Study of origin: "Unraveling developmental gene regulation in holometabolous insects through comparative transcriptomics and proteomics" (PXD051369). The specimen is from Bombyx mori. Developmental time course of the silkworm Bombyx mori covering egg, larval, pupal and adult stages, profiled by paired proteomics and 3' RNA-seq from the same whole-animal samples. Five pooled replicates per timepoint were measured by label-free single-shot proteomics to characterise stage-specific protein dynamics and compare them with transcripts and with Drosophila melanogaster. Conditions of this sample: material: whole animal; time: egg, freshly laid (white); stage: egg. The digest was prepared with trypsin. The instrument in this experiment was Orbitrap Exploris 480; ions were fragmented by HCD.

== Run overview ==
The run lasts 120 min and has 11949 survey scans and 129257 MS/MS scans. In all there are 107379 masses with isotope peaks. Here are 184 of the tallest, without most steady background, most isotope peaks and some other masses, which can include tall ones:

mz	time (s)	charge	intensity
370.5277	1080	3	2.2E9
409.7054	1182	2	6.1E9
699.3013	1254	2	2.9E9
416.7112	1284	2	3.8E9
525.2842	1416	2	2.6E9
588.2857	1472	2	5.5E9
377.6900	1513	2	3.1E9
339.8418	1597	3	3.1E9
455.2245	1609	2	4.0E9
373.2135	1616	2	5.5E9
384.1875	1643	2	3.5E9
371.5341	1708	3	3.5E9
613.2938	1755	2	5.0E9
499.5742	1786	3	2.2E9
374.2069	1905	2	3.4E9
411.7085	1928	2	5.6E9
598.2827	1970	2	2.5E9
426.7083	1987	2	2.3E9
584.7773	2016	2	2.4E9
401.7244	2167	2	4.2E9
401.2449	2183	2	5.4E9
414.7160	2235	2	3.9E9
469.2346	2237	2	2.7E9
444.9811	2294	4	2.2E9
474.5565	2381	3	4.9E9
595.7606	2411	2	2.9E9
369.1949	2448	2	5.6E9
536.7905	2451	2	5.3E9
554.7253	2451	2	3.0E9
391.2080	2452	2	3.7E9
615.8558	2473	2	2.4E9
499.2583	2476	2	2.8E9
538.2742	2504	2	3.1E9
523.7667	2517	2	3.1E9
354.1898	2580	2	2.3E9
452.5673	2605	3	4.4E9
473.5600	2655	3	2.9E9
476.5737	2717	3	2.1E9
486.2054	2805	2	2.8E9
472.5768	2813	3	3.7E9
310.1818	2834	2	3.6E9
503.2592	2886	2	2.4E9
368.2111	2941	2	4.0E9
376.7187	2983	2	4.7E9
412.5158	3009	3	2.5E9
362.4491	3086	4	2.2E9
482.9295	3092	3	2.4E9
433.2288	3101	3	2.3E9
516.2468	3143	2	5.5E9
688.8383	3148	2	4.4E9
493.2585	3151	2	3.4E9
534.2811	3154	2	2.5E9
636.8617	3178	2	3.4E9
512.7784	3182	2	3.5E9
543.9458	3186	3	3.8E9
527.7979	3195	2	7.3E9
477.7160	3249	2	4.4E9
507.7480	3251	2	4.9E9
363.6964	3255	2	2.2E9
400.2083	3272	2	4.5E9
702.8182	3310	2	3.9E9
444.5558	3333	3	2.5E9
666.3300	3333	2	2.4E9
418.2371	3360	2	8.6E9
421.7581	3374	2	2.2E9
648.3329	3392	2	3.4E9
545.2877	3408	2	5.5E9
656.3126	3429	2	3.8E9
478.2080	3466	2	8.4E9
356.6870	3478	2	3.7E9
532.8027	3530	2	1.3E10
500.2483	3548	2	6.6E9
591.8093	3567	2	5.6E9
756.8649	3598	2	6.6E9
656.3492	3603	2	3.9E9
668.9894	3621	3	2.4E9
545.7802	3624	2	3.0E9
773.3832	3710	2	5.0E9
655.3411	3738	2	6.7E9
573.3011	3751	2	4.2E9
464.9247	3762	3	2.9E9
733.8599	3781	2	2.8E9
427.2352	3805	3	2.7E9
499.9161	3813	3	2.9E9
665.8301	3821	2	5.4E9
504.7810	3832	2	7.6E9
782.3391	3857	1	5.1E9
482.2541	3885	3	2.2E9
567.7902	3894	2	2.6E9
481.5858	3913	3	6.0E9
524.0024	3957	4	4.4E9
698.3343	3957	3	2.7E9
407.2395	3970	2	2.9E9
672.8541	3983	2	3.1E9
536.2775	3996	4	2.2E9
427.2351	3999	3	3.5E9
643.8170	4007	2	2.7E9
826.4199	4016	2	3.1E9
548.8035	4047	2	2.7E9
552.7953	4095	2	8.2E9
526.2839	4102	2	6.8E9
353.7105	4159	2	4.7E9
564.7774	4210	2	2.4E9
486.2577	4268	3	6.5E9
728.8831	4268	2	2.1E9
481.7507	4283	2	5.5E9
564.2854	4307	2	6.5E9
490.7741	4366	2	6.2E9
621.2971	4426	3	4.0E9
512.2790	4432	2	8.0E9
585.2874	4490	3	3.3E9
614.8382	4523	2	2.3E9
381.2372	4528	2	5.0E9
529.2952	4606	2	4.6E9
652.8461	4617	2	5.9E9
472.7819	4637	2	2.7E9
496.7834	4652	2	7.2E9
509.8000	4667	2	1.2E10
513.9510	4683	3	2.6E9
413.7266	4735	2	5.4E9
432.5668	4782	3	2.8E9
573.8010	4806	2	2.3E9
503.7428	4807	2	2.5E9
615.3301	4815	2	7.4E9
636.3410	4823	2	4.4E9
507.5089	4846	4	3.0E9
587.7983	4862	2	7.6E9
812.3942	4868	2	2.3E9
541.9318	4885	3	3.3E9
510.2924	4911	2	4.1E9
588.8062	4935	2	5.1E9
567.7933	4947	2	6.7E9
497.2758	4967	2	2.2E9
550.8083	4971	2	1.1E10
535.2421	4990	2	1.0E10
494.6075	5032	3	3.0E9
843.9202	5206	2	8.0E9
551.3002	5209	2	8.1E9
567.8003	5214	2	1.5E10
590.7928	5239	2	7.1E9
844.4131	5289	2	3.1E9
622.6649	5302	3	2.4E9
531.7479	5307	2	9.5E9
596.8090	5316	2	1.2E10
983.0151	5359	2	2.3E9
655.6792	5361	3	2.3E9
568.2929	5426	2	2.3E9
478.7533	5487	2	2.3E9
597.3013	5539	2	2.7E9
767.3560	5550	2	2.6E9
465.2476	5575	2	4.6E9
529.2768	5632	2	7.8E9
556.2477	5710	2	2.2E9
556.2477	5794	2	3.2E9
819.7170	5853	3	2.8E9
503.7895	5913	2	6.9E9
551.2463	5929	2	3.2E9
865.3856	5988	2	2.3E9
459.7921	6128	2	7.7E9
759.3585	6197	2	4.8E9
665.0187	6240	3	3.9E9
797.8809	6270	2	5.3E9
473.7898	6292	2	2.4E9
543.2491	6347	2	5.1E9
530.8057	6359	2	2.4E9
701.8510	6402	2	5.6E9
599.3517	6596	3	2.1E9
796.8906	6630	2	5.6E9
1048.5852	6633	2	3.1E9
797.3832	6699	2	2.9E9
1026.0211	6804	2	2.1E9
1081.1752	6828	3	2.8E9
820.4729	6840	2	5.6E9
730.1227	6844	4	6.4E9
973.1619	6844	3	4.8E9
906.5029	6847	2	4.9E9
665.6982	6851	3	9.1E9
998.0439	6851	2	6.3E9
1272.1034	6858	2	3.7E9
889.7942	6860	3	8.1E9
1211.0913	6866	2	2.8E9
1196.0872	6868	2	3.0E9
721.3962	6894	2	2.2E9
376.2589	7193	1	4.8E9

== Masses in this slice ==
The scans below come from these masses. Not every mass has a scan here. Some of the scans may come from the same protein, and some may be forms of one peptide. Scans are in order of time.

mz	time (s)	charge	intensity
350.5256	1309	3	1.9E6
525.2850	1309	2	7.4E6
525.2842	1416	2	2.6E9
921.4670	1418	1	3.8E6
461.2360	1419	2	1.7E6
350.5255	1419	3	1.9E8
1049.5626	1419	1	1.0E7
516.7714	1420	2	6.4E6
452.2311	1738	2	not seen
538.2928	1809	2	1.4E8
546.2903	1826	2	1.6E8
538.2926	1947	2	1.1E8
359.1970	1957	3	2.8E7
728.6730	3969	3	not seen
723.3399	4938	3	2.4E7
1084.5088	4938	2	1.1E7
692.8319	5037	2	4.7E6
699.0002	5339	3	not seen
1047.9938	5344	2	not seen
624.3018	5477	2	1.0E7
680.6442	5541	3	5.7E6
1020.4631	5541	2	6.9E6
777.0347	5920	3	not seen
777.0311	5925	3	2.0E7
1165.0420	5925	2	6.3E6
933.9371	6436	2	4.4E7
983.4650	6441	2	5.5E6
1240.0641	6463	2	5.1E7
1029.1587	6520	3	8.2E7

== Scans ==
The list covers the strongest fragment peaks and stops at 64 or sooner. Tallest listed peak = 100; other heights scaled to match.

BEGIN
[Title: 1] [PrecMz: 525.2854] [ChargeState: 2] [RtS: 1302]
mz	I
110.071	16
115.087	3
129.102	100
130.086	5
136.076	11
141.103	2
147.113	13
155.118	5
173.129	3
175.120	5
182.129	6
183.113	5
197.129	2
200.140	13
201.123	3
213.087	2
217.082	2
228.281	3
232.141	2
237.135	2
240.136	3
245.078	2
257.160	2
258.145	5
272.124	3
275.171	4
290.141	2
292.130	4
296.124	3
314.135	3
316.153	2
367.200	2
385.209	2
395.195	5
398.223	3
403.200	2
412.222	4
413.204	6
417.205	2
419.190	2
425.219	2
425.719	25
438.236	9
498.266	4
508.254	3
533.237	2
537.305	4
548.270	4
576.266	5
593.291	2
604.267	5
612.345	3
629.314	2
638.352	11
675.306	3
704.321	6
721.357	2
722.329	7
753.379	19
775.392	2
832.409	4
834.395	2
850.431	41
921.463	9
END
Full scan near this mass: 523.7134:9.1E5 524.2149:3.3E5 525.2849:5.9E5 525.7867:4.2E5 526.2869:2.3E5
Annotated peaks: y1 +K 147.113, y2 +Q 275.171, y3 +Y 438.236, y4 +V 537.305, y5 +T 638.352, y6 +D 753.379, y7 +P 850.431, y7++ 425.719, y8 +A 921.463, b2 +KA 200.140, b4 +PD 412.222, b7 +TVY 775.392, y1-H2O 129.102, y1-NH3 130.086, y2-H2O 257.160, y2-NH3 258.145, y7-NH3++ 417.205, b2-H2O 182.129, b2-NH3 183.113, b4-NH3 395.195, internal TV-CO 173.129, internal TV 201.123, internal PD 213.087, internal DT 217.082, internal YQ 292.130, internal PDT-H2O 296.124, internal PDT 314.135, internal DTV 316.153, internal PDTV 413.204, internal PDTVY 576.266, internal PDTVYQ 704.321, imm(Y) 136.076
Best candidate: KAPDTVYQK
Conf.: 0.99
Source protein: Egg-specific protein (693022, Q17219)

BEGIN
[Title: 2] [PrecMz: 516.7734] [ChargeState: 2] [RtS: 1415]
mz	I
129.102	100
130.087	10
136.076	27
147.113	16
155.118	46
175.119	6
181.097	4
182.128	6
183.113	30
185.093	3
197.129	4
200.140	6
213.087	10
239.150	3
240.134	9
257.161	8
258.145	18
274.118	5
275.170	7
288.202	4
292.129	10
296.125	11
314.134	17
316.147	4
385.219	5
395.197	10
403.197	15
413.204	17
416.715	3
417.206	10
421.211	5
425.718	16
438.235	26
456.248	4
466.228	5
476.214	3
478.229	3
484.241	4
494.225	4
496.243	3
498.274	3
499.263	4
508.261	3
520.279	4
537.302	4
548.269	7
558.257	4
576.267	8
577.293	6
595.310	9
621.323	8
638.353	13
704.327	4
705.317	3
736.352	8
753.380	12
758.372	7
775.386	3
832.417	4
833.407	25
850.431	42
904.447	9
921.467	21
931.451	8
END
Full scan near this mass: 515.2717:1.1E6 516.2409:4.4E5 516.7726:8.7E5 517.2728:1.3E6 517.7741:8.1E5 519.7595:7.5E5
Annotated peaks: none
Best candidate: unassigned

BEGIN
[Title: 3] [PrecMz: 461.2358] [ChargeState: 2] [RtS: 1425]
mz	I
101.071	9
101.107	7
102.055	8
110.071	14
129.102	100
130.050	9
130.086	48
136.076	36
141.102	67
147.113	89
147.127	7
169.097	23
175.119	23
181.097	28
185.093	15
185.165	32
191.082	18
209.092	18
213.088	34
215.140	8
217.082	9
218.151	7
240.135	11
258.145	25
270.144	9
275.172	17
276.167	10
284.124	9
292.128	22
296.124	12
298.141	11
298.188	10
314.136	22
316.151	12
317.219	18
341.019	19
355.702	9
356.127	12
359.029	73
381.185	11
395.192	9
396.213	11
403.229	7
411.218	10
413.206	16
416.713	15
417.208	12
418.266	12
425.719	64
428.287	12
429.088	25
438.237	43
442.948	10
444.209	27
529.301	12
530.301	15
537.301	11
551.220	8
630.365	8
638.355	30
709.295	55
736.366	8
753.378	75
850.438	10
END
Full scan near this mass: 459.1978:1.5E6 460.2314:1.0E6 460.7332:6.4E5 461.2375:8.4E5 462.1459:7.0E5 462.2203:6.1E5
Compared with scan 1, this peptide measures about 128.10 Da lighter. The peaks in common include that scan's y1, y2, y3, y4, y5, y6, y7 and y7++. Shifted by that mass: scan 1's b4 to 284.124 (b3 here).
Annotated peaks: y1 +K 147.113, y2 +Q 275.172, y3 +Y 438.237, y4 +V 537.301, y5 +T 638.355, y6 +D 753.378, y7 +P 850.438, y7++ 425.719, b2 +AP 169.097, b3 +D 284.124, y1-H2O 129.102, y1-NH3 130.086, y2-NH3 258.145, y7-H2O++ 416.713, y7-NH3++ 417.208, a2 141.102, internal PD-CO 185.093, internal PD 213.088, internal DT 217.082, internal YQ 292.128, internal PDT-H2O 296.124, internal DTV-H2O 298.141, internal PDT 314.136, internal DTV 316.151, internal PDTV 413.206, imm(Q) 101.071, imm(K) 101.107, imm(Y) 136.076
Best candidate: APDTVYQK
Conf.: 0.99
Source protein: Egg-specific protein (693022, Q17219)

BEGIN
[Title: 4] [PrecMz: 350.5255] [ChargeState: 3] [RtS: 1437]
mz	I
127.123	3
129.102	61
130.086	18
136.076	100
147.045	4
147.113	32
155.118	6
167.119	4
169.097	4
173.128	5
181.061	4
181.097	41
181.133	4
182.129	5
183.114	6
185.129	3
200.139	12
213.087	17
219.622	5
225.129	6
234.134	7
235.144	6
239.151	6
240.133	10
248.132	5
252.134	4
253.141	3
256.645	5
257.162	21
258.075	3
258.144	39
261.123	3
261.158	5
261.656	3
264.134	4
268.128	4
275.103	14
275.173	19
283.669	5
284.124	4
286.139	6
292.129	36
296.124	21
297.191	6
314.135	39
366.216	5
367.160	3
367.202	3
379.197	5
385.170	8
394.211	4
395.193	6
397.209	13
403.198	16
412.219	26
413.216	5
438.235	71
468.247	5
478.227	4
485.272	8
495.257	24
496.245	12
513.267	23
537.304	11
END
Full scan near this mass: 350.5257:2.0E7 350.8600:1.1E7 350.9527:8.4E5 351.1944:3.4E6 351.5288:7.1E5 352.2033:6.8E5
Same neutral mass as scan 1, in a different charge state, but 2 min later. Recurring here: that scan's b2, b4, y1, y2, y3 and y4.
Annotated peaks: y1 +K 147.113, y2 +Q 275.173, y3 +Y 438.235, y3++ 219.622, y4 +V 537.304, b2 +KA 200.139, b3 +P 297.191, b4 +D 412.219, b5 +T 513.267, y1-H2O 129.102, y1-NH3 130.086, y2-H2O 257.162, y2-NH3 258.144, b2-H2O 182.129, b2-NH3 183.114, b4-H2O 394.211, b4-NH3 395.193, b5-H2O 495.257, b5-NH3 496.245, b5-H2O++ 248.132, b7-H2O++ 379.197, a5 485.272, internal AP 169.097, internal PD 213.087, internal YQ-CO 264.134, internal APD 284.124, internal YQ 292.129, internal PDT-H2O 296.124, internal PDT 314.135, internal APDT 385.170, imm(Y) 136.076
Best candidate: KAPDTVYQK
Conf.: 0.99
Source protein: Egg-specific protein (693022, Q17219)

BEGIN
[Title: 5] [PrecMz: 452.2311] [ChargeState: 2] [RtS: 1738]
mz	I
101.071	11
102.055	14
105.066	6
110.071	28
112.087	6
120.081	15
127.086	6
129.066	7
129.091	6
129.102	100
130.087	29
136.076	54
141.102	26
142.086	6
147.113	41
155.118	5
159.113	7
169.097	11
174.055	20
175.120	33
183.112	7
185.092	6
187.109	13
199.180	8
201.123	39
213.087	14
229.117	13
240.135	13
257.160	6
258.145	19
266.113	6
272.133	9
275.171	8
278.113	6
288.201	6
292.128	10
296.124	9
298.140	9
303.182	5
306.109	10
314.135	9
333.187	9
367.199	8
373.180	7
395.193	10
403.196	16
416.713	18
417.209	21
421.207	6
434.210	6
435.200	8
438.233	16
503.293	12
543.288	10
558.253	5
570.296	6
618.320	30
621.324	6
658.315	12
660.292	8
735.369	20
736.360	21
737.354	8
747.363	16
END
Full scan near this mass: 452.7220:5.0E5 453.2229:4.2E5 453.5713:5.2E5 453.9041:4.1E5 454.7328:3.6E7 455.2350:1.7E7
Relative to scan 3, this peptide measures about 18.01 Da lighter. The peaks in common include that scan's b2, y1, y2 and y3. Shifted by that mass, divided by the ion's charge: scan 3's b3 to 266.113, y6 to 735.369, y7++ to 416.713.
Annotated peaks: y1 +K 147.113, y2 +Q 275.171, y3 +Y 438.233, y6 +D(-h2o)TV 735.369, y7++ +P 416.713, b2 +AP 169.097, b3 +D(-h2o) 266.113, y1-H2O 129.102, y1-NH3 130.087, y2-H2O 257.160, y2-NH3 258.145, y3-NH3 421.207, y5-NH3 621.324, a2 141.102, internal PD(-h2o)T-H2O 278.113, internal PD(-h2o)T 296.124, internal D(-h2o)TV 298.140, internal PD(-h2o)TV 395.193, internal PD(-h2o)TVY 558.253, imm(Q) 101.071, imm(Y) 136.076
Best candidate: APD(-h2o)TVYQK
Conf.: 0.75
Runners-up: APDT(-h2o)VYQK 0.15
Positional isomers that this scan does not fully resolve.
Source protein: Egg-specific protein (693022, Q17219)

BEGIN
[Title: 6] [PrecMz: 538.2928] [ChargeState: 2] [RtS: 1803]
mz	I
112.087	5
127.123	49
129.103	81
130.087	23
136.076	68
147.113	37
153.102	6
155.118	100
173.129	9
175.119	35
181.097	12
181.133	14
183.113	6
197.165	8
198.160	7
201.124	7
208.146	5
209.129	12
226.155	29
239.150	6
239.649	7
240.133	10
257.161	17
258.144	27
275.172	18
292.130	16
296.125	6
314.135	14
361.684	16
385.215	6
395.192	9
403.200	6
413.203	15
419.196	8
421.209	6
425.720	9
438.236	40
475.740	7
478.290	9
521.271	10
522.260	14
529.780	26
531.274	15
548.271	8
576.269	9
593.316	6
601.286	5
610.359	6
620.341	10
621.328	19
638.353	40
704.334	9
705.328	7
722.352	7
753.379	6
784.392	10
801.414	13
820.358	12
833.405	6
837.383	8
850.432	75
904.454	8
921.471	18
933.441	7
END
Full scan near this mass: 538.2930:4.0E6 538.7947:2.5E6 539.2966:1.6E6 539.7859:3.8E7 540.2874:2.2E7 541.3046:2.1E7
Compared with scan 1, the neutral mass is about 26.01 Da heavier. The peaks in common include scan 1's y1, y2, y6, y7, y7++ and y8. Moved by the same mass: that scan's b2 to 226.155, b4 to 438.236, b7 to 801.414.
Annotated peaks: y1 +K 147.113, y2 +Q 275.172, y6 753.379, y7 +P 850.432, y7++ 425.720, y8 +A 921.471, b1 +(+26)-K 155.118, b2 +A 226.155, b4 +PD 438.236, b6 +TV 638.353, b7 +Y 801.414, y1-H2O 129.103, y1-NH3 130.087, y2-H2O 257.161, y2-NH3 258.144, y7-NH3 833.405, b2-H2O 208.146, b2-NH3 209.129, b4-NH3 421.209, b5-H2O 521.271, b5-NH3 522.260, b6-H2O 620.341, b6-NH3 621.328, b7-NH3 784.392, a1 127.123, a2 198.160, a6 610.359, parent-NH3++ 529.780, internal TV-CO 173.129, internal TV-H2O 183.113, internal TV 201.124, internal YQ 292.130, internal PDT-H2O 296.125, internal PDT 314.135, internal PDTV 413.203, internal PDTVY 576.269, imm(Y) 136.076
Best candidate: (+26)-KAPDTVYQK
Conf.: 0.90
Source protein: Egg-specific protein (693022, Q17219)

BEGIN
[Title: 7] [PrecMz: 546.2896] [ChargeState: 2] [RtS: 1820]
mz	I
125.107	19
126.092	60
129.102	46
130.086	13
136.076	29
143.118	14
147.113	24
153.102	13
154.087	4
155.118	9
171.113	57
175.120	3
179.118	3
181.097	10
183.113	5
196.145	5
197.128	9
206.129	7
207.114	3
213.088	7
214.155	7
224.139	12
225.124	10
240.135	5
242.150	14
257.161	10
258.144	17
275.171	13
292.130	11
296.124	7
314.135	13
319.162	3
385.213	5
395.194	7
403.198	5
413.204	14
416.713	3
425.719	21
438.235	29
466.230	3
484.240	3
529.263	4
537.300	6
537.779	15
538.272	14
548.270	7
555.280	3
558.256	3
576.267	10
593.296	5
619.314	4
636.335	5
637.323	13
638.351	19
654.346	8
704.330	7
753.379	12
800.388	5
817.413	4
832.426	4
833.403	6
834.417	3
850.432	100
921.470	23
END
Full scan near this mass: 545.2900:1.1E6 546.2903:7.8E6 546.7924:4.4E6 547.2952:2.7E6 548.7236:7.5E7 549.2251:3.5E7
Compared with scan 1, the neutral mass is about 42.01 Da heavier. Shared peaks include scan 1's y2, y3, y4, y5, y6, y7, y7++ and y8. Shifted by that mass: that scan's b2 to 242.150, b7 to 817.413.
Annotated peaks: y1 +K 147.113, y2 +Q 275.171, y3 +Y 438.235, y4 +V 537.300, y5 +T 638.351, y6 +D 753.379, y7 +P 850.432, y7++ 425.719, y8 +A 921.470, b1 +(ac)-K 171.113, b2 +A 242.150, b5 +PDT 555.280, b6 +V 654.346, b7 +Y 817.413, y1-H2O 129.102, y1-NH3 130.086, y2-H2O 257.161, y2-NH3 258.144, y7-H2O 832.426, y7-NH3 833.403, y7-H2O++ 416.713, b2-H2O 224.139, b2-NH3 225.124, b6-H2O 636.335, b6-NH3 637.323, b6-NH3++ 319.162, b7-NH3 800.388, a1 143.118, a2 214.155, parent-NH3++ 537.779, internal PD 213.088, internal YQ 292.130, internal PDT-H2O 296.124, internal PDT 314.135, internal PDTV 413.204, internal PDTVY 576.267, internal PDTVYQ 704.330, imm(Y) 136.076
Best candidate: (ac)-KAPDTVYQK
Conf.: 0.90
Source protein: Egg-specific protein (693022, Q17219)

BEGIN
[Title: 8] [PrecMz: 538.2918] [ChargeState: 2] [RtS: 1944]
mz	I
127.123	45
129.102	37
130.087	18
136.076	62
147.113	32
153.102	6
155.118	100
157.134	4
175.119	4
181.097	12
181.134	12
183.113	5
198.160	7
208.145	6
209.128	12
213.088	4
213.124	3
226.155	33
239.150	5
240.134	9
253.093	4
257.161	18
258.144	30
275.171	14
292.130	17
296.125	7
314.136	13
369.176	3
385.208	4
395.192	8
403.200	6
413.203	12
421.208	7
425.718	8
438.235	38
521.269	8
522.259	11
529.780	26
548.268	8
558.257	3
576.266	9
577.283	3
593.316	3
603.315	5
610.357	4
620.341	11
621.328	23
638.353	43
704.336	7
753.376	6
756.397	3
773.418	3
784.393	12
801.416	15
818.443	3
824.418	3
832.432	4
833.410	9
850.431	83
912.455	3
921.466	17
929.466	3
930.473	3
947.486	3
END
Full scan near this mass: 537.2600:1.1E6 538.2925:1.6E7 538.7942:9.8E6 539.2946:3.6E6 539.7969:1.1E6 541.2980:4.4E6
The same precursor as scan 6, but 2 min later. Recurring here: scan 6's b6, b7, y1, y2, y6, y7, y7++ and y8.
Annotated peaks: y1 +K 147.113, y2 +Q 275.171, y6 753.376, y7 +P 850.431, y7++ 425.718, y8 +A 921.466, b1 +(+26)-K 155.118, b2 +A 226.155, b4 +PD 438.235, b6 +TV 638.353, b7 +Y 801.416, b8 +Q 929.466, y1-H2O 129.102, y1-NH3 130.087, y2-H2O 257.161, y2-NH3 258.144, y7-NH3 833.410, b2-H2O 208.145, b2-NH3 209.128, b4-NH3 421.208, b5-H2O 521.269, b5-NH3 522.259, b6-H2O 620.341, b6-NH3 621.328, b7-NH3 784.393, b8-NH3 912.455, a1 127.123, a2 198.160, a6 610.357, a7 773.418, parent-NH3++ 529.780, internal PD 213.088, internal YQ 292.130, internal PDT-H2O 296.125, internal PDT 314.136, internal PDTV 413.203, internal PDTVY 576.266, imm(Y) 136.076, b8 isotope 930.473
Best candidate: (+26)-KAPDTVYQK
Conf.: 0.90
Source protein: Egg-specific protein (693022, Q17219)

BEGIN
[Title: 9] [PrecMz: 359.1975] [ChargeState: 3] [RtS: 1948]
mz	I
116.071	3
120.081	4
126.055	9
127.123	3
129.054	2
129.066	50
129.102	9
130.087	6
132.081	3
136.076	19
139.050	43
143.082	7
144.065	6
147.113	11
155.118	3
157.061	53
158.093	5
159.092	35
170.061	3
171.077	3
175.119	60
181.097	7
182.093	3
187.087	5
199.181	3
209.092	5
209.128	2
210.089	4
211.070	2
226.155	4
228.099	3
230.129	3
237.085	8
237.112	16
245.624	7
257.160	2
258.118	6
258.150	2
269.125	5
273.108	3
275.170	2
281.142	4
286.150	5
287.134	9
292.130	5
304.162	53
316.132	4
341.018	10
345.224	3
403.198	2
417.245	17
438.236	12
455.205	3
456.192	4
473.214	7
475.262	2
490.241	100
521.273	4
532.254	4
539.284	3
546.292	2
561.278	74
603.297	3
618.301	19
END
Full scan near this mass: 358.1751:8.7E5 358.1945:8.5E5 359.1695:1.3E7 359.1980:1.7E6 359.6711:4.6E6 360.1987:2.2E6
Annotated peaks: y1 +K 147.113, y2 +Q 275.170, b1 +(+26)-K 155.118, b2 +A 226.155, b4 +PD 438.236, b5 +T 539.284, y1-H2O 129.102, y1-NH3 130.087, y2-H2O 257.160, b2-NH3 209.128, b5-H2O 521.273, a1 127.123, imm(Y) 136.076
Best candidate: (+26)-KAPDTVYQK
Conf.: 0.25
Runners-up: other 0.75
Source protein: Egg-specific protein (693022, Q17219), if the peptide is right

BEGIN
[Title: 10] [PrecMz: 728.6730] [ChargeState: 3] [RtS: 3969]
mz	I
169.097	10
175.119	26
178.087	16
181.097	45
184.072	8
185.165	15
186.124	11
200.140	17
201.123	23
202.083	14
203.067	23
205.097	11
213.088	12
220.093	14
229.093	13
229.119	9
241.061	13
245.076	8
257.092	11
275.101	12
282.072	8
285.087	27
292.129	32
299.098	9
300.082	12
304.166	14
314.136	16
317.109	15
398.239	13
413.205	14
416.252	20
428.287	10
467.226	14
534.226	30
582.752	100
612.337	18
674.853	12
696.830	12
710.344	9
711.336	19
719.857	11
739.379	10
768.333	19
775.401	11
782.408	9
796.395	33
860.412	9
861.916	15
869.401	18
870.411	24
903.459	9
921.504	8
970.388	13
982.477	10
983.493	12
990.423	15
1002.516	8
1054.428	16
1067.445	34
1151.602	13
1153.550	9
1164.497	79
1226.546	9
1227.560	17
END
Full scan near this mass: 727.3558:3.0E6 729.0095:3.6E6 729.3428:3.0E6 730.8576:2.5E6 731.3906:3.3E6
Annotated peaks: y2 +NS 220.093, b2 +KA 200.140, b6 612.337, b7 +Y 775.401, b8 +Q 903.459, b11++ +K(cam)LM(ox) 674.853, b12++ +E 739.379, b13++ +N 796.395, b14++ +M 861.916, y2-H2O 202.083, y2-NH3 203.067, y3-NH3 317.109
Best candidate: KAPDTVYQK(cam)LM(ox)ENMQNNS
Conf.: 0.75
Runners-up: other 0.25
Source protein: Egg-specific protein (693022, Q17219), if the peptide is right

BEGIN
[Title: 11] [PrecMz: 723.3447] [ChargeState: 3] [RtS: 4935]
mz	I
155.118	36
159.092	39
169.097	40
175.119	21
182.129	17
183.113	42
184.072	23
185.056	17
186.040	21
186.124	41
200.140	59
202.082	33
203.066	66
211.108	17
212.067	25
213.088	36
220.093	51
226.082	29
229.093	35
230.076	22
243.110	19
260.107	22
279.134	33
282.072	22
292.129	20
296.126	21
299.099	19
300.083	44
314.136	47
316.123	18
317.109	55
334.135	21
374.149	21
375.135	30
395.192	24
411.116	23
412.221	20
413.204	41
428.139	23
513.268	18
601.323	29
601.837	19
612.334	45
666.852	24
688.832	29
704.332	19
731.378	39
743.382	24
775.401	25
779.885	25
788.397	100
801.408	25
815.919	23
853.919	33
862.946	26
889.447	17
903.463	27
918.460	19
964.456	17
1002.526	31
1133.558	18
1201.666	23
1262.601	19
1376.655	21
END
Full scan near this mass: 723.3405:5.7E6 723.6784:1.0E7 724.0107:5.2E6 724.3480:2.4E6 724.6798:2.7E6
Compared with scan 1, this peptide measures about 1118.46 Da heavier. The peaks in common include that scan's b2, b4 and b7.
Annotated peaks: y2 +NS 220.093, y3 +N 334.135, b2 +KA 200.140, b4 +PD 412.221, b5 +T 513.268, b6 +V 612.334, b7 +Y 775.401, b8 +Q 903.463, b10 +K(cam)L 1201.666, b10++ 601.323, b11++ +M 666.852, b12++ +E 731.378, b13++ +N 788.397, b14++ +M 853.919, y2-H2O 202.082, y2-NH3 203.066, y3-H2O 316.123, y3-NH3 317.109, b2-H2O 182.129, b2-NH3 183.113, b4-NH3 395.192, b13-NH3++ 779.885, internal AP 169.097, internal PD 213.088, internal NN 229.093, internal QN 243.110, internal MQ 260.107, internal YQ 292.129, internal PDT-H2O 296.126, internal PDT 314.136, internal NMQ 374.149, internal MEN 375.135, internal PDTV 413.204
Best candidate: KAPDTVYQK(cam)LMENMQNNS
Conf.: 0.70
Runners-up: other 0.30
Source protein: Egg-specific protein (693022, Q17219), if the peptide is right

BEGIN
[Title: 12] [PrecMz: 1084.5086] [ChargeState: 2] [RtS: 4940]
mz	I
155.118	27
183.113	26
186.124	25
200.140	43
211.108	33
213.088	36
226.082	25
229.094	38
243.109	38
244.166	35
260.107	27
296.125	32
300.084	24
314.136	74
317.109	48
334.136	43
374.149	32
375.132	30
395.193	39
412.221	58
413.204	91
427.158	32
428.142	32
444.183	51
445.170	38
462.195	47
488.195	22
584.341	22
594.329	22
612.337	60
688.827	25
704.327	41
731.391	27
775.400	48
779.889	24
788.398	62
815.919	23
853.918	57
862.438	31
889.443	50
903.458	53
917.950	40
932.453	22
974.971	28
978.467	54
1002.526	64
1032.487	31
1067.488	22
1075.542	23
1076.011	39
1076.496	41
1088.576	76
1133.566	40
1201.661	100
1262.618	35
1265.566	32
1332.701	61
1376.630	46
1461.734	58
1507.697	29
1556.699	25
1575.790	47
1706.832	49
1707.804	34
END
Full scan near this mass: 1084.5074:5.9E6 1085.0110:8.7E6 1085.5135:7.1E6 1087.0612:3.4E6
Against scan 1, the neutral mass is about 1118.45 Da heavier. Shared peaks include scan 1's b2, b4 and b7. Moved by the same mass: scan 1's y1 to 1265.566 (y10 here), y3 to 1556.699 (y12 here).
Annotated peaks: y3 +NNS 334.136, y4 +Q 462.195, y10 1265.566, y12 +YQ 1556.699, b2 +KA 200.140, b4 +PD 412.221, b6 +TV 612.337, b7 +Y 775.400, b8 +Q 903.458, b9 +K(cam) 1088.576, b10 +L 1201.661, b11 +M 1332.701, b12 +E 1461.734, b13 +N 1575.790, b13++ 788.398, b14 +M 1706.832, b14++ 853.918, b15++ +Q 917.950, b16++ +N 974.971, y3-NH3 317.109, y4-H2O 444.183, y4-NH3 445.170, b2-NH3 183.113, b4-NH3 395.193, b6-H2O 594.329, b13-NH3++ 779.889, a6 584.341, internal PD 213.088, internal NN 229.094, internal QN 243.109, internal MQ 260.107, internal PDT-H2O 296.125, internal PDT 314.136, internal NMQ 374.149, internal MEN 375.132, internal PDTV 413.204, internal NMQN 488.195, internal PDTVYQ 704.327
Best candidate: KAPDTVYQK(cam)LMENMQNNS
Conf.: 0.90
Source protein: Egg-specific protein (693022, Q17219)

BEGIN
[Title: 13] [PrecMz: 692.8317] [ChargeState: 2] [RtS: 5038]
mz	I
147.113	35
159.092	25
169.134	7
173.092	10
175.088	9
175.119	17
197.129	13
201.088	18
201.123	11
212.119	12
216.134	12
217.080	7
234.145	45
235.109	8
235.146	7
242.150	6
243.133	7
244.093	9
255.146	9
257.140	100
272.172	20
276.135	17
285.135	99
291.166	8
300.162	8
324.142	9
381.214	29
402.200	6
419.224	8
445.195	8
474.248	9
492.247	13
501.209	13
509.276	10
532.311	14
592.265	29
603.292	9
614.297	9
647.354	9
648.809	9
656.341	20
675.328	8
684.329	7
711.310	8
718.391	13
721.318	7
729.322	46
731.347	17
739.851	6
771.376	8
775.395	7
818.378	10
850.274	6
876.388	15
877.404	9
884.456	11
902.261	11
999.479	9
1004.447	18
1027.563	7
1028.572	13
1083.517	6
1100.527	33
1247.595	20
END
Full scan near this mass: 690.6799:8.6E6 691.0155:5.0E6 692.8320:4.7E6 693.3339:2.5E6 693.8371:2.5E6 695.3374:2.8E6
Annotated peaks: y1 +K 147.113, y2 +S 234.145, y3 +F 381.214, y4 +Q 509.276, y5 +F 656.341, y6 +D 771.376, y7 +L 884.456, y8 +D 999.479, y9 +T 1100.527, y10 +F 1247.595, b2 +HF 285.135, b4 +TD 501.209, b5 +L 614.297, b6 +D 729.322, b7 +F 876.388, b8 +Q 1004.447, y2-H2O 216.134, y4-NH3 492.247, b6-H2O 711.310, a2 257.140, internal TD 217.080, internal FS 235.109, internal FQ 276.135, internal TDLD 445.195
Best candidate: HFTDLDFQFSK
Conf.: 0.99
Source protein: Egg-specific protein (693022, Q17219)

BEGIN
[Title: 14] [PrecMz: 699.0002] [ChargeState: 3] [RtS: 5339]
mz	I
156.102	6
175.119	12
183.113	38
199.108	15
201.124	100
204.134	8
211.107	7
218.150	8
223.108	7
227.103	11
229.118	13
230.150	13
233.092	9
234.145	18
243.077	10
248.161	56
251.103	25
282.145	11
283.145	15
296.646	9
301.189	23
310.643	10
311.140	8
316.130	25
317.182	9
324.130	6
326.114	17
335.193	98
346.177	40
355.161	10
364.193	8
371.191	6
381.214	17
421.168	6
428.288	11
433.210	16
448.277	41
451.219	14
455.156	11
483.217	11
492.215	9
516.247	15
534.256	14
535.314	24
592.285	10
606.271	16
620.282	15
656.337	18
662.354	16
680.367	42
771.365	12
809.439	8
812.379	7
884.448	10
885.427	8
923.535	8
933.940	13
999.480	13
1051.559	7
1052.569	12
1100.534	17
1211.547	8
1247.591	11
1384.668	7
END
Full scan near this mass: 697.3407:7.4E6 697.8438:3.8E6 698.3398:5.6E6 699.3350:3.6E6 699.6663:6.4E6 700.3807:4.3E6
Relative to scan 13, the neutral mass is about 710.33 Da heavier. The peaks in common include scan 13's y2, y3, y5, y6, y7, y8, y9 and y10. Moved by the same mass: that scan's b4 to 1211.547 (b10 here).
Annotated peaks: y2 +SK 234.145, y3 +F 381.214, y5 +FQ 656.337, y6 +D 771.365, y7 +L 884.448, y8 +D 999.480, y9 +T 1100.534, y10 +F 1247.591, y11 +H 1384.668, y14++ +EQQ 885.427, y15++ +P 933.940, b2 +EV 229.118, b10 1211.547, b10++ 606.271, y3-NH3 364.193, y13-NH3++ 812.379, b2-H2O 211.107, a2 201.124, internal PEQ 355.161, internal PEQQ 483.217, internal PEQQH 620.282
Best candidate: EVPEQQHFTDLDFQFSK
Conf.: 0.99
Source protein: Egg-specific protein (693022, Q17219)

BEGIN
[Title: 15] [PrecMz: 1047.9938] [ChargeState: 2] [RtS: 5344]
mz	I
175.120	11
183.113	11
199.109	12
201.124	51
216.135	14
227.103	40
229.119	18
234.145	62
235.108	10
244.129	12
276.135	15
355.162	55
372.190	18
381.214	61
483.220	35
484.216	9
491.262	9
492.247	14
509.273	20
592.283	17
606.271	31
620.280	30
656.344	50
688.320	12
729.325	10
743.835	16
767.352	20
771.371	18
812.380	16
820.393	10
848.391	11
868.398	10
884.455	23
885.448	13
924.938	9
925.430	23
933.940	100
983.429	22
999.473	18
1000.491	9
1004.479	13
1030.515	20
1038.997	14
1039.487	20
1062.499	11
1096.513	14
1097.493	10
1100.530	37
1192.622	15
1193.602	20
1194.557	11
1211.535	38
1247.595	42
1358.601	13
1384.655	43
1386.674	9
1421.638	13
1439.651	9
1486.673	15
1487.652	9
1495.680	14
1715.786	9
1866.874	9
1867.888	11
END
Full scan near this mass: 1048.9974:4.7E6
Same neutral mass as scan 14, at another charge and at about the same time. Recurring here: scan 14's y5, y6, y7, y8, y9, y10, y11 and y15++.
Annotated peaks: y2 +SK 234.145, y3 +F 381.214, y4 +Q 509.273, y5 +F 656.344, y6 +D 771.371, y7 +L 884.455, y8 +D 999.473, y9 +T 1100.530, y10 +F 1247.595, y11 +H 1384.655, y15 1866.874, y15++ 933.940, b2 +EV 229.119, b7 848.391, b9 +FT 1096.513, b10 +D 1211.535, b10++ 606.271, b12 +LD 1439.651, y2-H2O 216.135, y4-H2O 491.262, y4-NH3 492.247, y12-NH3 1495.680, y13-NH3++ 812.380, y15-H2O++ 924.938, y15-NH3++ 925.430, b12-H2O 1421.638, a2 201.124, a7 820.393, parent-H2O++ 1038.997, parent-NH3++ 1039.487, internal PE-CO 199.109, internal PE 227.103, internal FS 235.108, internal FQ 276.135, internal PEQ 355.162, internal PEQQ 483.220, internal PEQQH 620.280, internal PEQQHF 767.352, y15 isotope 1867.888
Best candidate: EVPEQQHFTDLDFQFSK
Conf.: 0.99
Source protein: Egg-specific protein (693022, Q17219)

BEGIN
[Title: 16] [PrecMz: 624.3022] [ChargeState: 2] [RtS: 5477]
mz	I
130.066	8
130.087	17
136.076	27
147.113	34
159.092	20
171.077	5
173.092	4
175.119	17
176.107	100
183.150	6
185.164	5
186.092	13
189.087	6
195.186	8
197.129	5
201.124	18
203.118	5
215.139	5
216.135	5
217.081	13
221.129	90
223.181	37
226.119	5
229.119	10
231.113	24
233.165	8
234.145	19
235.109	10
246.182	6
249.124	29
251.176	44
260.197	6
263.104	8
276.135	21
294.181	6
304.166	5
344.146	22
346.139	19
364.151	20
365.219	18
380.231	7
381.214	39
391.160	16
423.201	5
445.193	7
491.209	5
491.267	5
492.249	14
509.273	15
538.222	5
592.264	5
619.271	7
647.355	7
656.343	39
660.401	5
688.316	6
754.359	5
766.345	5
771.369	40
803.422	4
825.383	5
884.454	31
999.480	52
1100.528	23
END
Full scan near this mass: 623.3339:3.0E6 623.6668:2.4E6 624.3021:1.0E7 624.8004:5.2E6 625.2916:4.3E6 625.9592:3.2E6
Against scan 13, the neutral mass is about 137.06 Da lighter. The peaks in common include that scan's y2, y3, y4, y5, y6, y7, y8 and y9. Moved by the same mass: that scan's b4 to 364.151 (b3 here), b6 to 592.264 (b5 here).
Annotated peaks: y1 +K 147.113, y2 +S 234.145, y3 +F 381.214, y4 +Q 509.273, y5 +F 656.343, y6 +D 771.369, y7 +L 884.454, y8 +D 999.480, y9 +T 1100.528, b2 +FT 249.124, b3 +D 364.151, b5 +LD 592.264, y1-NH3 130.087, y2-H2O 216.135, y4-H2O 491.267, y4-NH3 492.249, b2-H2O 231.113, b3-H2O 346.139, a2 221.129, internal TD-CO 189.087, internal DL-CO 201.124, internal TD 217.081, internal DL 229.119, internal FS 235.109, internal DF 263.104, internal FQ 276.135, internal DLD 344.146, internal DFQ 391.160, internal FQF 423.201, internal TDLD 445.193
Best candidate: FTDLDFQFSK
Conf.: 0.99
Source protein: Egg-specific protein (693022, Q17219)

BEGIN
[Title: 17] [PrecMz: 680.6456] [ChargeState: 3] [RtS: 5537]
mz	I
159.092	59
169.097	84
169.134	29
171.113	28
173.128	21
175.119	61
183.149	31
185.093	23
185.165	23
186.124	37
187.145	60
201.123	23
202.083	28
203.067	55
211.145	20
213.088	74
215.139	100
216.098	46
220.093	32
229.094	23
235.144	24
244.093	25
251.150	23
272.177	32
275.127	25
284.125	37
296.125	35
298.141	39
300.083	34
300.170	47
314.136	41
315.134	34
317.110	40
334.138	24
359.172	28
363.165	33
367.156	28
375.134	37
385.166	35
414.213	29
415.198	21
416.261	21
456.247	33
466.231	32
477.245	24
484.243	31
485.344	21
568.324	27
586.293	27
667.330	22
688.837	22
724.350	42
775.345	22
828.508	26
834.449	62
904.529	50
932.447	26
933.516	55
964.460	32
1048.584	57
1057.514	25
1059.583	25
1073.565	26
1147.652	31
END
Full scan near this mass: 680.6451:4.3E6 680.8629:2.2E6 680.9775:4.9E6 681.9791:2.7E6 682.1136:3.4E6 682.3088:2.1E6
Compared with scan 12, this peptide measures about 128.09 Da lighter. Shared peaks include scan 12's y3. Shifted by that mass, divided by the ion's charge: that scan's b4 to 284.125 (b3 here), b6 to 484.243 (b5 here), b10 to 1073.565 (b9 here), b13++ to 724.350 (b12++ here).
Annotated peaks: y2 +NS 220.093, y3 +N 334.138, b2 +AP 169.097, b3 +D 284.125, b5 +TV 484.243, b9 1073.565, b11++ +ME 667.330, b12++ +N 724.350, y2-H2O 202.083, y2-NH3 203.067, y3-NH3 317.110, b5-H2O 466.231, a5 456.247, internal PDT-H2O 296.125, internal PDT 314.136, internal MEN 375.134, internal YQK(cam) 477.245
Best candidate: APDTVYQK(cam)LMENMQNNS
Conf.: 0.70
Runners-up: other 0.30
Source protein: Egg-specific protein (693022, Q17219), if the peptide is right

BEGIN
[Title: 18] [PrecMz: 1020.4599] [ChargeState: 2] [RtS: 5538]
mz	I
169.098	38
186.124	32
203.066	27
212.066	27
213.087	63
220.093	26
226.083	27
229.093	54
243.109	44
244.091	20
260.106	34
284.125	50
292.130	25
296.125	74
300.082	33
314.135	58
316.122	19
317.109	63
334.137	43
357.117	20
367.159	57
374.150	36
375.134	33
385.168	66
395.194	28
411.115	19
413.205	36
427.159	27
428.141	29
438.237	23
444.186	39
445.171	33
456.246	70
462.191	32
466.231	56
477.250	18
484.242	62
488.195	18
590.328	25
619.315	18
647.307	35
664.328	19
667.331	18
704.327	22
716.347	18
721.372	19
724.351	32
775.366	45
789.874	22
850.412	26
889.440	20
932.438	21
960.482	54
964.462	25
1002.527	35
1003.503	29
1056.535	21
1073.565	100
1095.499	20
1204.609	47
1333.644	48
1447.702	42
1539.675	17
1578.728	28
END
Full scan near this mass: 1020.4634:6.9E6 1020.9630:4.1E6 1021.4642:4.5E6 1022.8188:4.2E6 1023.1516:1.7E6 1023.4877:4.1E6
Compared with scan 12, this peptide measures about 128.10 Da lighter. Recurring here: scan 12's y3 and y4. Shifted by that mass: that scan's b4 to 284.125 (b3 here), b6 to 484.242 (b5 here), b7 to 647.307 (b6 here), b8 to 775.366 (b7 here), b9 to 960.482 (b8 here).
Annotated peaks: y2 +NS 220.093, y3 +N 334.137, y4 +Q 462.191, b2 +AP 169.098, b3 +D 284.125, b4 +T 385.168, b5 +V 484.242, b6 +Y 647.307, b7 +Q 775.366, b8 +K(cam) 960.482, b9 +L 1073.565, b10 +M 1204.609, b11 +E 1333.644, b11++ 667.331, b12 +N 1447.702, b12++ 724.351, b13 +M 1578.728, b13++ 789.874, y2-NH3 203.066, y3-H2O 316.122, y3-NH3 317.109, y4-H2O 444.186, y4-NH3 445.171, y12-NH3 1539.675, b4-H2O 367.159, b5-H2O 466.231, b9-NH3 1056.535, a5 456.246, a6 619.315, internal PD 213.087, internal EN-H2O 226.083, internal NN 229.093, internal QN 243.109, internal EN 244.091, internal MQ 260.106, internal YQ 292.130, internal PDT-H2O 296.125, internal PDT 314.135, internal NMQ 374.150, internal MEN 375.134, internal PDTV 413.205, internal YQK(cam) 477.250, internal NMQN 488.195, internal YQK(cam)L 590.328, internal PDTVYQ 704.327
Best candidate: APDTVYQK(cam)LMENMQNNS
Conf.: 0.90
Source protein: Egg-specific protein (693022, Q17219)

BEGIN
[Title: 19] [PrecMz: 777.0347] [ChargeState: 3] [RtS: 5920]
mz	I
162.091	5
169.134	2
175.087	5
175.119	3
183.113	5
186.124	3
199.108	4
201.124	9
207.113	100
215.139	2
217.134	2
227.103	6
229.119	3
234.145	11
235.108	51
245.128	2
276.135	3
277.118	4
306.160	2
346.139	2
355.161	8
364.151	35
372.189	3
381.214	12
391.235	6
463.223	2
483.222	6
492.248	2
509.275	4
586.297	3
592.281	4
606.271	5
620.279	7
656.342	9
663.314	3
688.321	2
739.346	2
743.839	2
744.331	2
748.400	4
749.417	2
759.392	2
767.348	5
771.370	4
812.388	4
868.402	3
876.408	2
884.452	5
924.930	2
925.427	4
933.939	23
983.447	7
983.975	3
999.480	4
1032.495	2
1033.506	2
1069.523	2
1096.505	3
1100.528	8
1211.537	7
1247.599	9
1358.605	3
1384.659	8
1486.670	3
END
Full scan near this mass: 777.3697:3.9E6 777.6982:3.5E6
Compared with scan 14, the neutral mass is about 234.10 Da heavier. Recurring here: scan 14's y5, y6, y7, y8, y9, y10, y11 and y15++. Shifted by that mass: scan 14's b2 to 463.223 (b4 here).
Annotated peaks: y2 +SK 234.145, y3 +F 381.214, y4 +Q 509.275, y5 +F 656.342, y6 +D 771.370, y7 +L 884.452, y8 +D 999.480, y9 +T 1100.528, y10 +F 1247.599, y11 +H 1384.659, y15++ 933.939, b2 +SF 235.108, b3 +E 364.151, b4 +V 463.223, y4-NH3 492.248, y14-H2O++ 876.408, y15-H2O++ 924.930, y15-NH3++ 925.427, b3-H2O 346.139, a2 207.113, internal PE-CO 199.108, internal EV-CO 201.124, internal PE 227.103, internal EV 229.119, internal FQ 276.135, internal FE 277.118, internal PEQ 355.161, internal PEQQ 483.222, internal PEQQH 620.279, internal PEQQHF 767.348
Best candidate: SFEVPEQQHFTDLDFQFSK
Conf.: 0.99
Source protein: Egg-specific protein (693022, Q17219)

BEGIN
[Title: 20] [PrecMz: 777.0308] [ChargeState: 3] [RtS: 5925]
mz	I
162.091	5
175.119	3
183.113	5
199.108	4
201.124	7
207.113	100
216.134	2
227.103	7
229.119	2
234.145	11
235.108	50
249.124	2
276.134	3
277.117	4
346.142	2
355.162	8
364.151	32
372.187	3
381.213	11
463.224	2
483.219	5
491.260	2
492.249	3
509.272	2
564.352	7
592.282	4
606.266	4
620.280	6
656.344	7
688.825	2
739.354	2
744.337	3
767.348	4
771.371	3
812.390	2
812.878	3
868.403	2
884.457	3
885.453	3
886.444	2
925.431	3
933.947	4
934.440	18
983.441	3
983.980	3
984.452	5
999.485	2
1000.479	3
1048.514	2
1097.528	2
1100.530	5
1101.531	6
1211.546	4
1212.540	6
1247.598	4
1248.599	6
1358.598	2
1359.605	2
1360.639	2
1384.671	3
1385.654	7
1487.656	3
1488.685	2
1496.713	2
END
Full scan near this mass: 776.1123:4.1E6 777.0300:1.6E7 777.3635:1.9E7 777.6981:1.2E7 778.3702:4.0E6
Same precursor as scan 19 and at about the same time. Shared peaks include that scan's y5, y6, y7, y8, y9, y10, y11 and y15++.
Annotated peaks: y2 +SK 234.145, y3 +F 381.213, y4 +Q 509.272, y5 +F 656.344, y6 +D 771.371, y7 +L 884.457, y8 +D 999.485, y9 +T 1100.530, y10 +F 1247.598, y11 +H 1384.671, y15++ 933.947, b2 +SF 235.108, b3 +E 364.151, b4 +V 463.224, y2-H2O 216.134, y4-H2O 491.260, y4-NH3 492.249, y13-NH3++ 812.390, y15-NH3++ 925.431, b3-H2O 346.142, b10-H2O 1211.546, b10-NH3 1212.540, a2 207.113, internal PE-CO 199.108, internal EV-CO 201.124, internal PE 227.103, internal EV 229.119, internal FT 249.124, internal FQ 276.134, internal FE 277.117, internal PEQ 355.162, internal PEQQ 483.219, internal PEQQH 620.280, internal PEQQHF 767.348, y9 isotope 1101.531
Best candidate: SFEVPEQQHFTDLDFQFSK
Conf.: 0.99
Source protein: Egg-specific protein (693022, Q17219)

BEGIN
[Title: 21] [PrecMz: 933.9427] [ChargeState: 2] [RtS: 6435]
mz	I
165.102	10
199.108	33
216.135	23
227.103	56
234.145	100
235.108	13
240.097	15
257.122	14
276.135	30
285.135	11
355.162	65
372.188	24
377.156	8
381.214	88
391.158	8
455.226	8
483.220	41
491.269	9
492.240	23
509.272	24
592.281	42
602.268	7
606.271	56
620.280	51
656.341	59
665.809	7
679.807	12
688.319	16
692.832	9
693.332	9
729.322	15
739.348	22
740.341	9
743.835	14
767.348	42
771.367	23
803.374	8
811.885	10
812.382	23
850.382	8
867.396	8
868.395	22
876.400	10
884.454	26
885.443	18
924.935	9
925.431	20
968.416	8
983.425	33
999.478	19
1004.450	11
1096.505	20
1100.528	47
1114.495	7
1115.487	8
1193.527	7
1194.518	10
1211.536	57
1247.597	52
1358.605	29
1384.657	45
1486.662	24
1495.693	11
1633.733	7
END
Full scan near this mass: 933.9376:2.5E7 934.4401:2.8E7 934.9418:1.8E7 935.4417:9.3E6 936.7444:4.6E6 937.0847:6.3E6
Relative to scan 15, this peptide measures about 228.10 Da lighter. The peaks in common include that scan's y4, y5, y6, y7, y8, y9, y10 and y11. Moved by the same mass: that scan's b7 to 620.280 (b5 here), b9 to 868.395 (b7 here), b10 to 983.425 (b8 here), b12 to 1211.536 (b10 here).
Annotated peaks: y2 +SK 234.145, y3 +F 381.214, y4 +Q 509.272, y5 +F 656.341, y6 +D 771.367, y7 +L 884.454, y8 +D 999.478, y9 +T 1100.528, y10 +F 1247.597, y11 +H 1384.657, y11++ 692.832, b2 +PE 227.103, b3 +Q 355.162, b4 +Q 483.220, b5 +H 620.280, b6 +F 767.348, b7 +T 868.395, b8 +D 983.425, b9 +L 1096.505, b10 +D 1211.536, b10++ 606.271, b11 +F 1358.605, b11++ 679.807, b12 +Q 1486.662, b12++ 743.835, b13 +F 1633.733, y2-H2O 216.135, y12-NH3 1495.693, y13-H2O++ 811.885, y13-NH3++ 812.382, y14-H2O++ 876.400, b5-H2O 602.268, b7-H2O 850.382, b10-H2O 1193.527, b10-NH3 1194.518, a2 199.108, a4 455.226, a5 592.281, a6 739.348, parent-H2O++ 924.935, parent-NH3++ 925.431, internal FS 235.108, internal FQ 276.135, internal HF 285.135, y11++ isotope 693.332
Best candidate: PEQQHFTDLDFQFSK
Conf.: 0.90
Source protein: Egg-specific protein (693022, Q17219)

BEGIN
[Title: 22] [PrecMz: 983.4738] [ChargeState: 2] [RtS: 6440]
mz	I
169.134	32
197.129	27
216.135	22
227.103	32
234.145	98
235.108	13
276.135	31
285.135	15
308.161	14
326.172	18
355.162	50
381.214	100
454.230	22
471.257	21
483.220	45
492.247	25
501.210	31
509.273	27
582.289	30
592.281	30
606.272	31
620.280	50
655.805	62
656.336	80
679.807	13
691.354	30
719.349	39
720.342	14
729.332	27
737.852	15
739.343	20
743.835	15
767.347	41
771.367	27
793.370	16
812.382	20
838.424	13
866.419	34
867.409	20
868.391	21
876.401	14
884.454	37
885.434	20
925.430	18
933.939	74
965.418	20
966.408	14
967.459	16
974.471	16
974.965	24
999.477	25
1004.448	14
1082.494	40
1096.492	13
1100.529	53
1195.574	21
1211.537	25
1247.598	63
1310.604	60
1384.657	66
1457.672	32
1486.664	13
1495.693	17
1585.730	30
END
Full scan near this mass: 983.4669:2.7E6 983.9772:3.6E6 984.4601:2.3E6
Relative to scan 21, this peptide measures about 99.06 Da heavier. Recurring here: that scan's y4, y5, y6, y7, y8, y9, y10 and y11. Moved by the same mass: scan 21's b2 to 326.172 (b3 here), b3 to 454.230 (b4 here), b4 to 582.289 (b5 here), b5 to 719.349 (b6 here), b6 to 866.419 (b7 here).
Annotated peaks: y2 +SK 234.145, y3 +F 381.214, y4 +Q 509.273, y5 +F 656.336, y6 +D 771.367, y7 +L 884.454, y8 +D 999.477, y9 +T 1100.529, y10 +F 1247.598, y11 +H 1384.657, y15++ 933.939, b2 +VP 197.129, b3 +E 326.172, b4 +Q 454.230, b5 +Q 582.289, b6 +H 719.349, b7 +F 866.419, b8 +T 967.459, b9 +D 1082.494, b10 +L 1195.574, b11 +D 1310.604, b11++ 655.805, b12 +F 1457.672, b13 +Q 1585.730, b13++ 793.370, y2-H2O 216.135, y4-NH3 492.247, y12-NH3 1495.693, y13-NH3++ 812.382, y14-H2O++ 876.401, y15-NH3++ 925.430, b3-H2O 308.161, a2 169.134, a6 691.354, a7 838.424, parent-H2O++ 974.471, parent-NH3++ 974.965, internal PE 227.103, internal FS 235.108, internal FQ 276.135, internal HF 285.135, internal PEQ 355.162, internal PEQQ 483.220, internal HFTD 501.210, internal PEQQH 620.280, internal PEQQHF 767.347
Best candidate: VPEQQHFTDLDFQFSK
Conf.: 0.99
Source protein: Egg-specific protein (693022, Q17219)

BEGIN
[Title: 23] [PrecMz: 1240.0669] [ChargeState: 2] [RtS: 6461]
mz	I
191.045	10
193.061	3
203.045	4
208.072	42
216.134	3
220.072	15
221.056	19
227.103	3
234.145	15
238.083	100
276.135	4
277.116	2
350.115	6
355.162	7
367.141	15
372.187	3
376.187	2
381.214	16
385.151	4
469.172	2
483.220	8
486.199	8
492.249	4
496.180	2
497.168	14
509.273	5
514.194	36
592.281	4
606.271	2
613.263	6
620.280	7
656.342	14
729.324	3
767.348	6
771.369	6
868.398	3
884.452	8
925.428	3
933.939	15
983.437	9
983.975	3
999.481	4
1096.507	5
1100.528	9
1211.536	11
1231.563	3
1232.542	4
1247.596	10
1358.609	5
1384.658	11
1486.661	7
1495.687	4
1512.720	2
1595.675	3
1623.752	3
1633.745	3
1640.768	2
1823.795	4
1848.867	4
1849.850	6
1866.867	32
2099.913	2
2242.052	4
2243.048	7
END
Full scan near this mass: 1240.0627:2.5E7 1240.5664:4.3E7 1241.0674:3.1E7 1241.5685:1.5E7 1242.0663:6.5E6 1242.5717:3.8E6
Annotated peaks: none
Best candidate: no peptide assigned

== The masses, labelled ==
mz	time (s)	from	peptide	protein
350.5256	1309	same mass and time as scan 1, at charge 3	KAPDTVYQK	Egg-specific protein (Q17219)
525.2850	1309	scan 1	KAPDTVYQK	Egg-specific protein (Q17219)
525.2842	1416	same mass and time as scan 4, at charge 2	KAPDTVYQK	Egg-specific protein (Q17219)
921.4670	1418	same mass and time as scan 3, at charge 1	APDTVYQK	Egg-specific protein (Q17219)
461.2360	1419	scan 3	APDTVYQK	Egg-specific protein (Q17219)
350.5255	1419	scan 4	KAPDTVYQK	Egg-specific protein (Q17219)
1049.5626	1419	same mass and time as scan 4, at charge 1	KAPDTVYQK	Egg-specific protein (Q17219)
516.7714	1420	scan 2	no label	-
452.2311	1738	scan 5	APD(-h2o)TVYQK (site uncertain)	Egg-specific protein (Q17219)
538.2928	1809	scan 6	(+26)-KAPDTVYQK	Egg-specific protein (Q17219)
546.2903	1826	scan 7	(ac)-KAPDTVYQK	Egg-specific protein (Q17219)
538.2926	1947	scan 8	(+26)-KAPDTVYQK	Egg-specific protein (Q17219)
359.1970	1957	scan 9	(+26)-KAPDTVYQK (only a guess)	Egg-specific protein (Q17219), if the peptide is right
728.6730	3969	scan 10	KAPDTVYQK(cam)LM(ox)ENMQNNS (uncertain)	Egg-specific protein (Q17219), if the peptide is right
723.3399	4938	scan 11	KAPDTVYQK(cam)LMENMQNNS (uncertain)	Egg-specific protein (Q17219), if the peptide is right
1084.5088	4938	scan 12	KAPDTVYQK(cam)LMENMQNNS	Egg-specific protein (Q17219)
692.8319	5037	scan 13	HFTDLDFQFSK	Egg-specific protein (Q17219)
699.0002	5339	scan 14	EVPEQQHFTDLDFQFSK	Egg-specific protein (Q17219)
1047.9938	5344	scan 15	EVPEQQHFTDLDFQFSK	Egg-specific protein (Q17219)
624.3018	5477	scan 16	FTDLDFQFSK	Egg-specific protein (Q17219)
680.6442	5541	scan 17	APDTVYQK(cam)LMENMQNNS (uncertain)	Egg-specific protein (Q17219), if the peptide is right
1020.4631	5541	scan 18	APDTVYQK(cam)LMENMQNNS	Egg-specific protein (Q17219)
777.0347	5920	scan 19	SFEVPEQQHFTDLDFQFSK	Egg-specific protein (Q17219)
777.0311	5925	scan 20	SFEVPEQQHFTDLDFQFSK	Egg-specific protein (Q17219)
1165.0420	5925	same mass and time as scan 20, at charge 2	SFEVPEQQHFTDLDFQFSK	Egg-specific protein (Q17219)
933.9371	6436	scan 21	PEQQHFTDLDFQFSK	Egg-specific protein (Q17219)
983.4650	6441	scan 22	VPEQQHFTDLDFQFSK	Egg-specific protein (Q17219)
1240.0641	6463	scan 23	no label	-
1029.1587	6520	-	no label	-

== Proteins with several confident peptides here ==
- Scans 1, 3, 4, 5, 6, 7, 8, 12, 13, 14, 15, 16, 18, 19, 20, 21 and 22: 10 peptides of Egg-specific protein (693022, Q17219). These scans cover residues 523-559 of its 559 residues. Scans 9, 10, 11 and 17 may belong here too.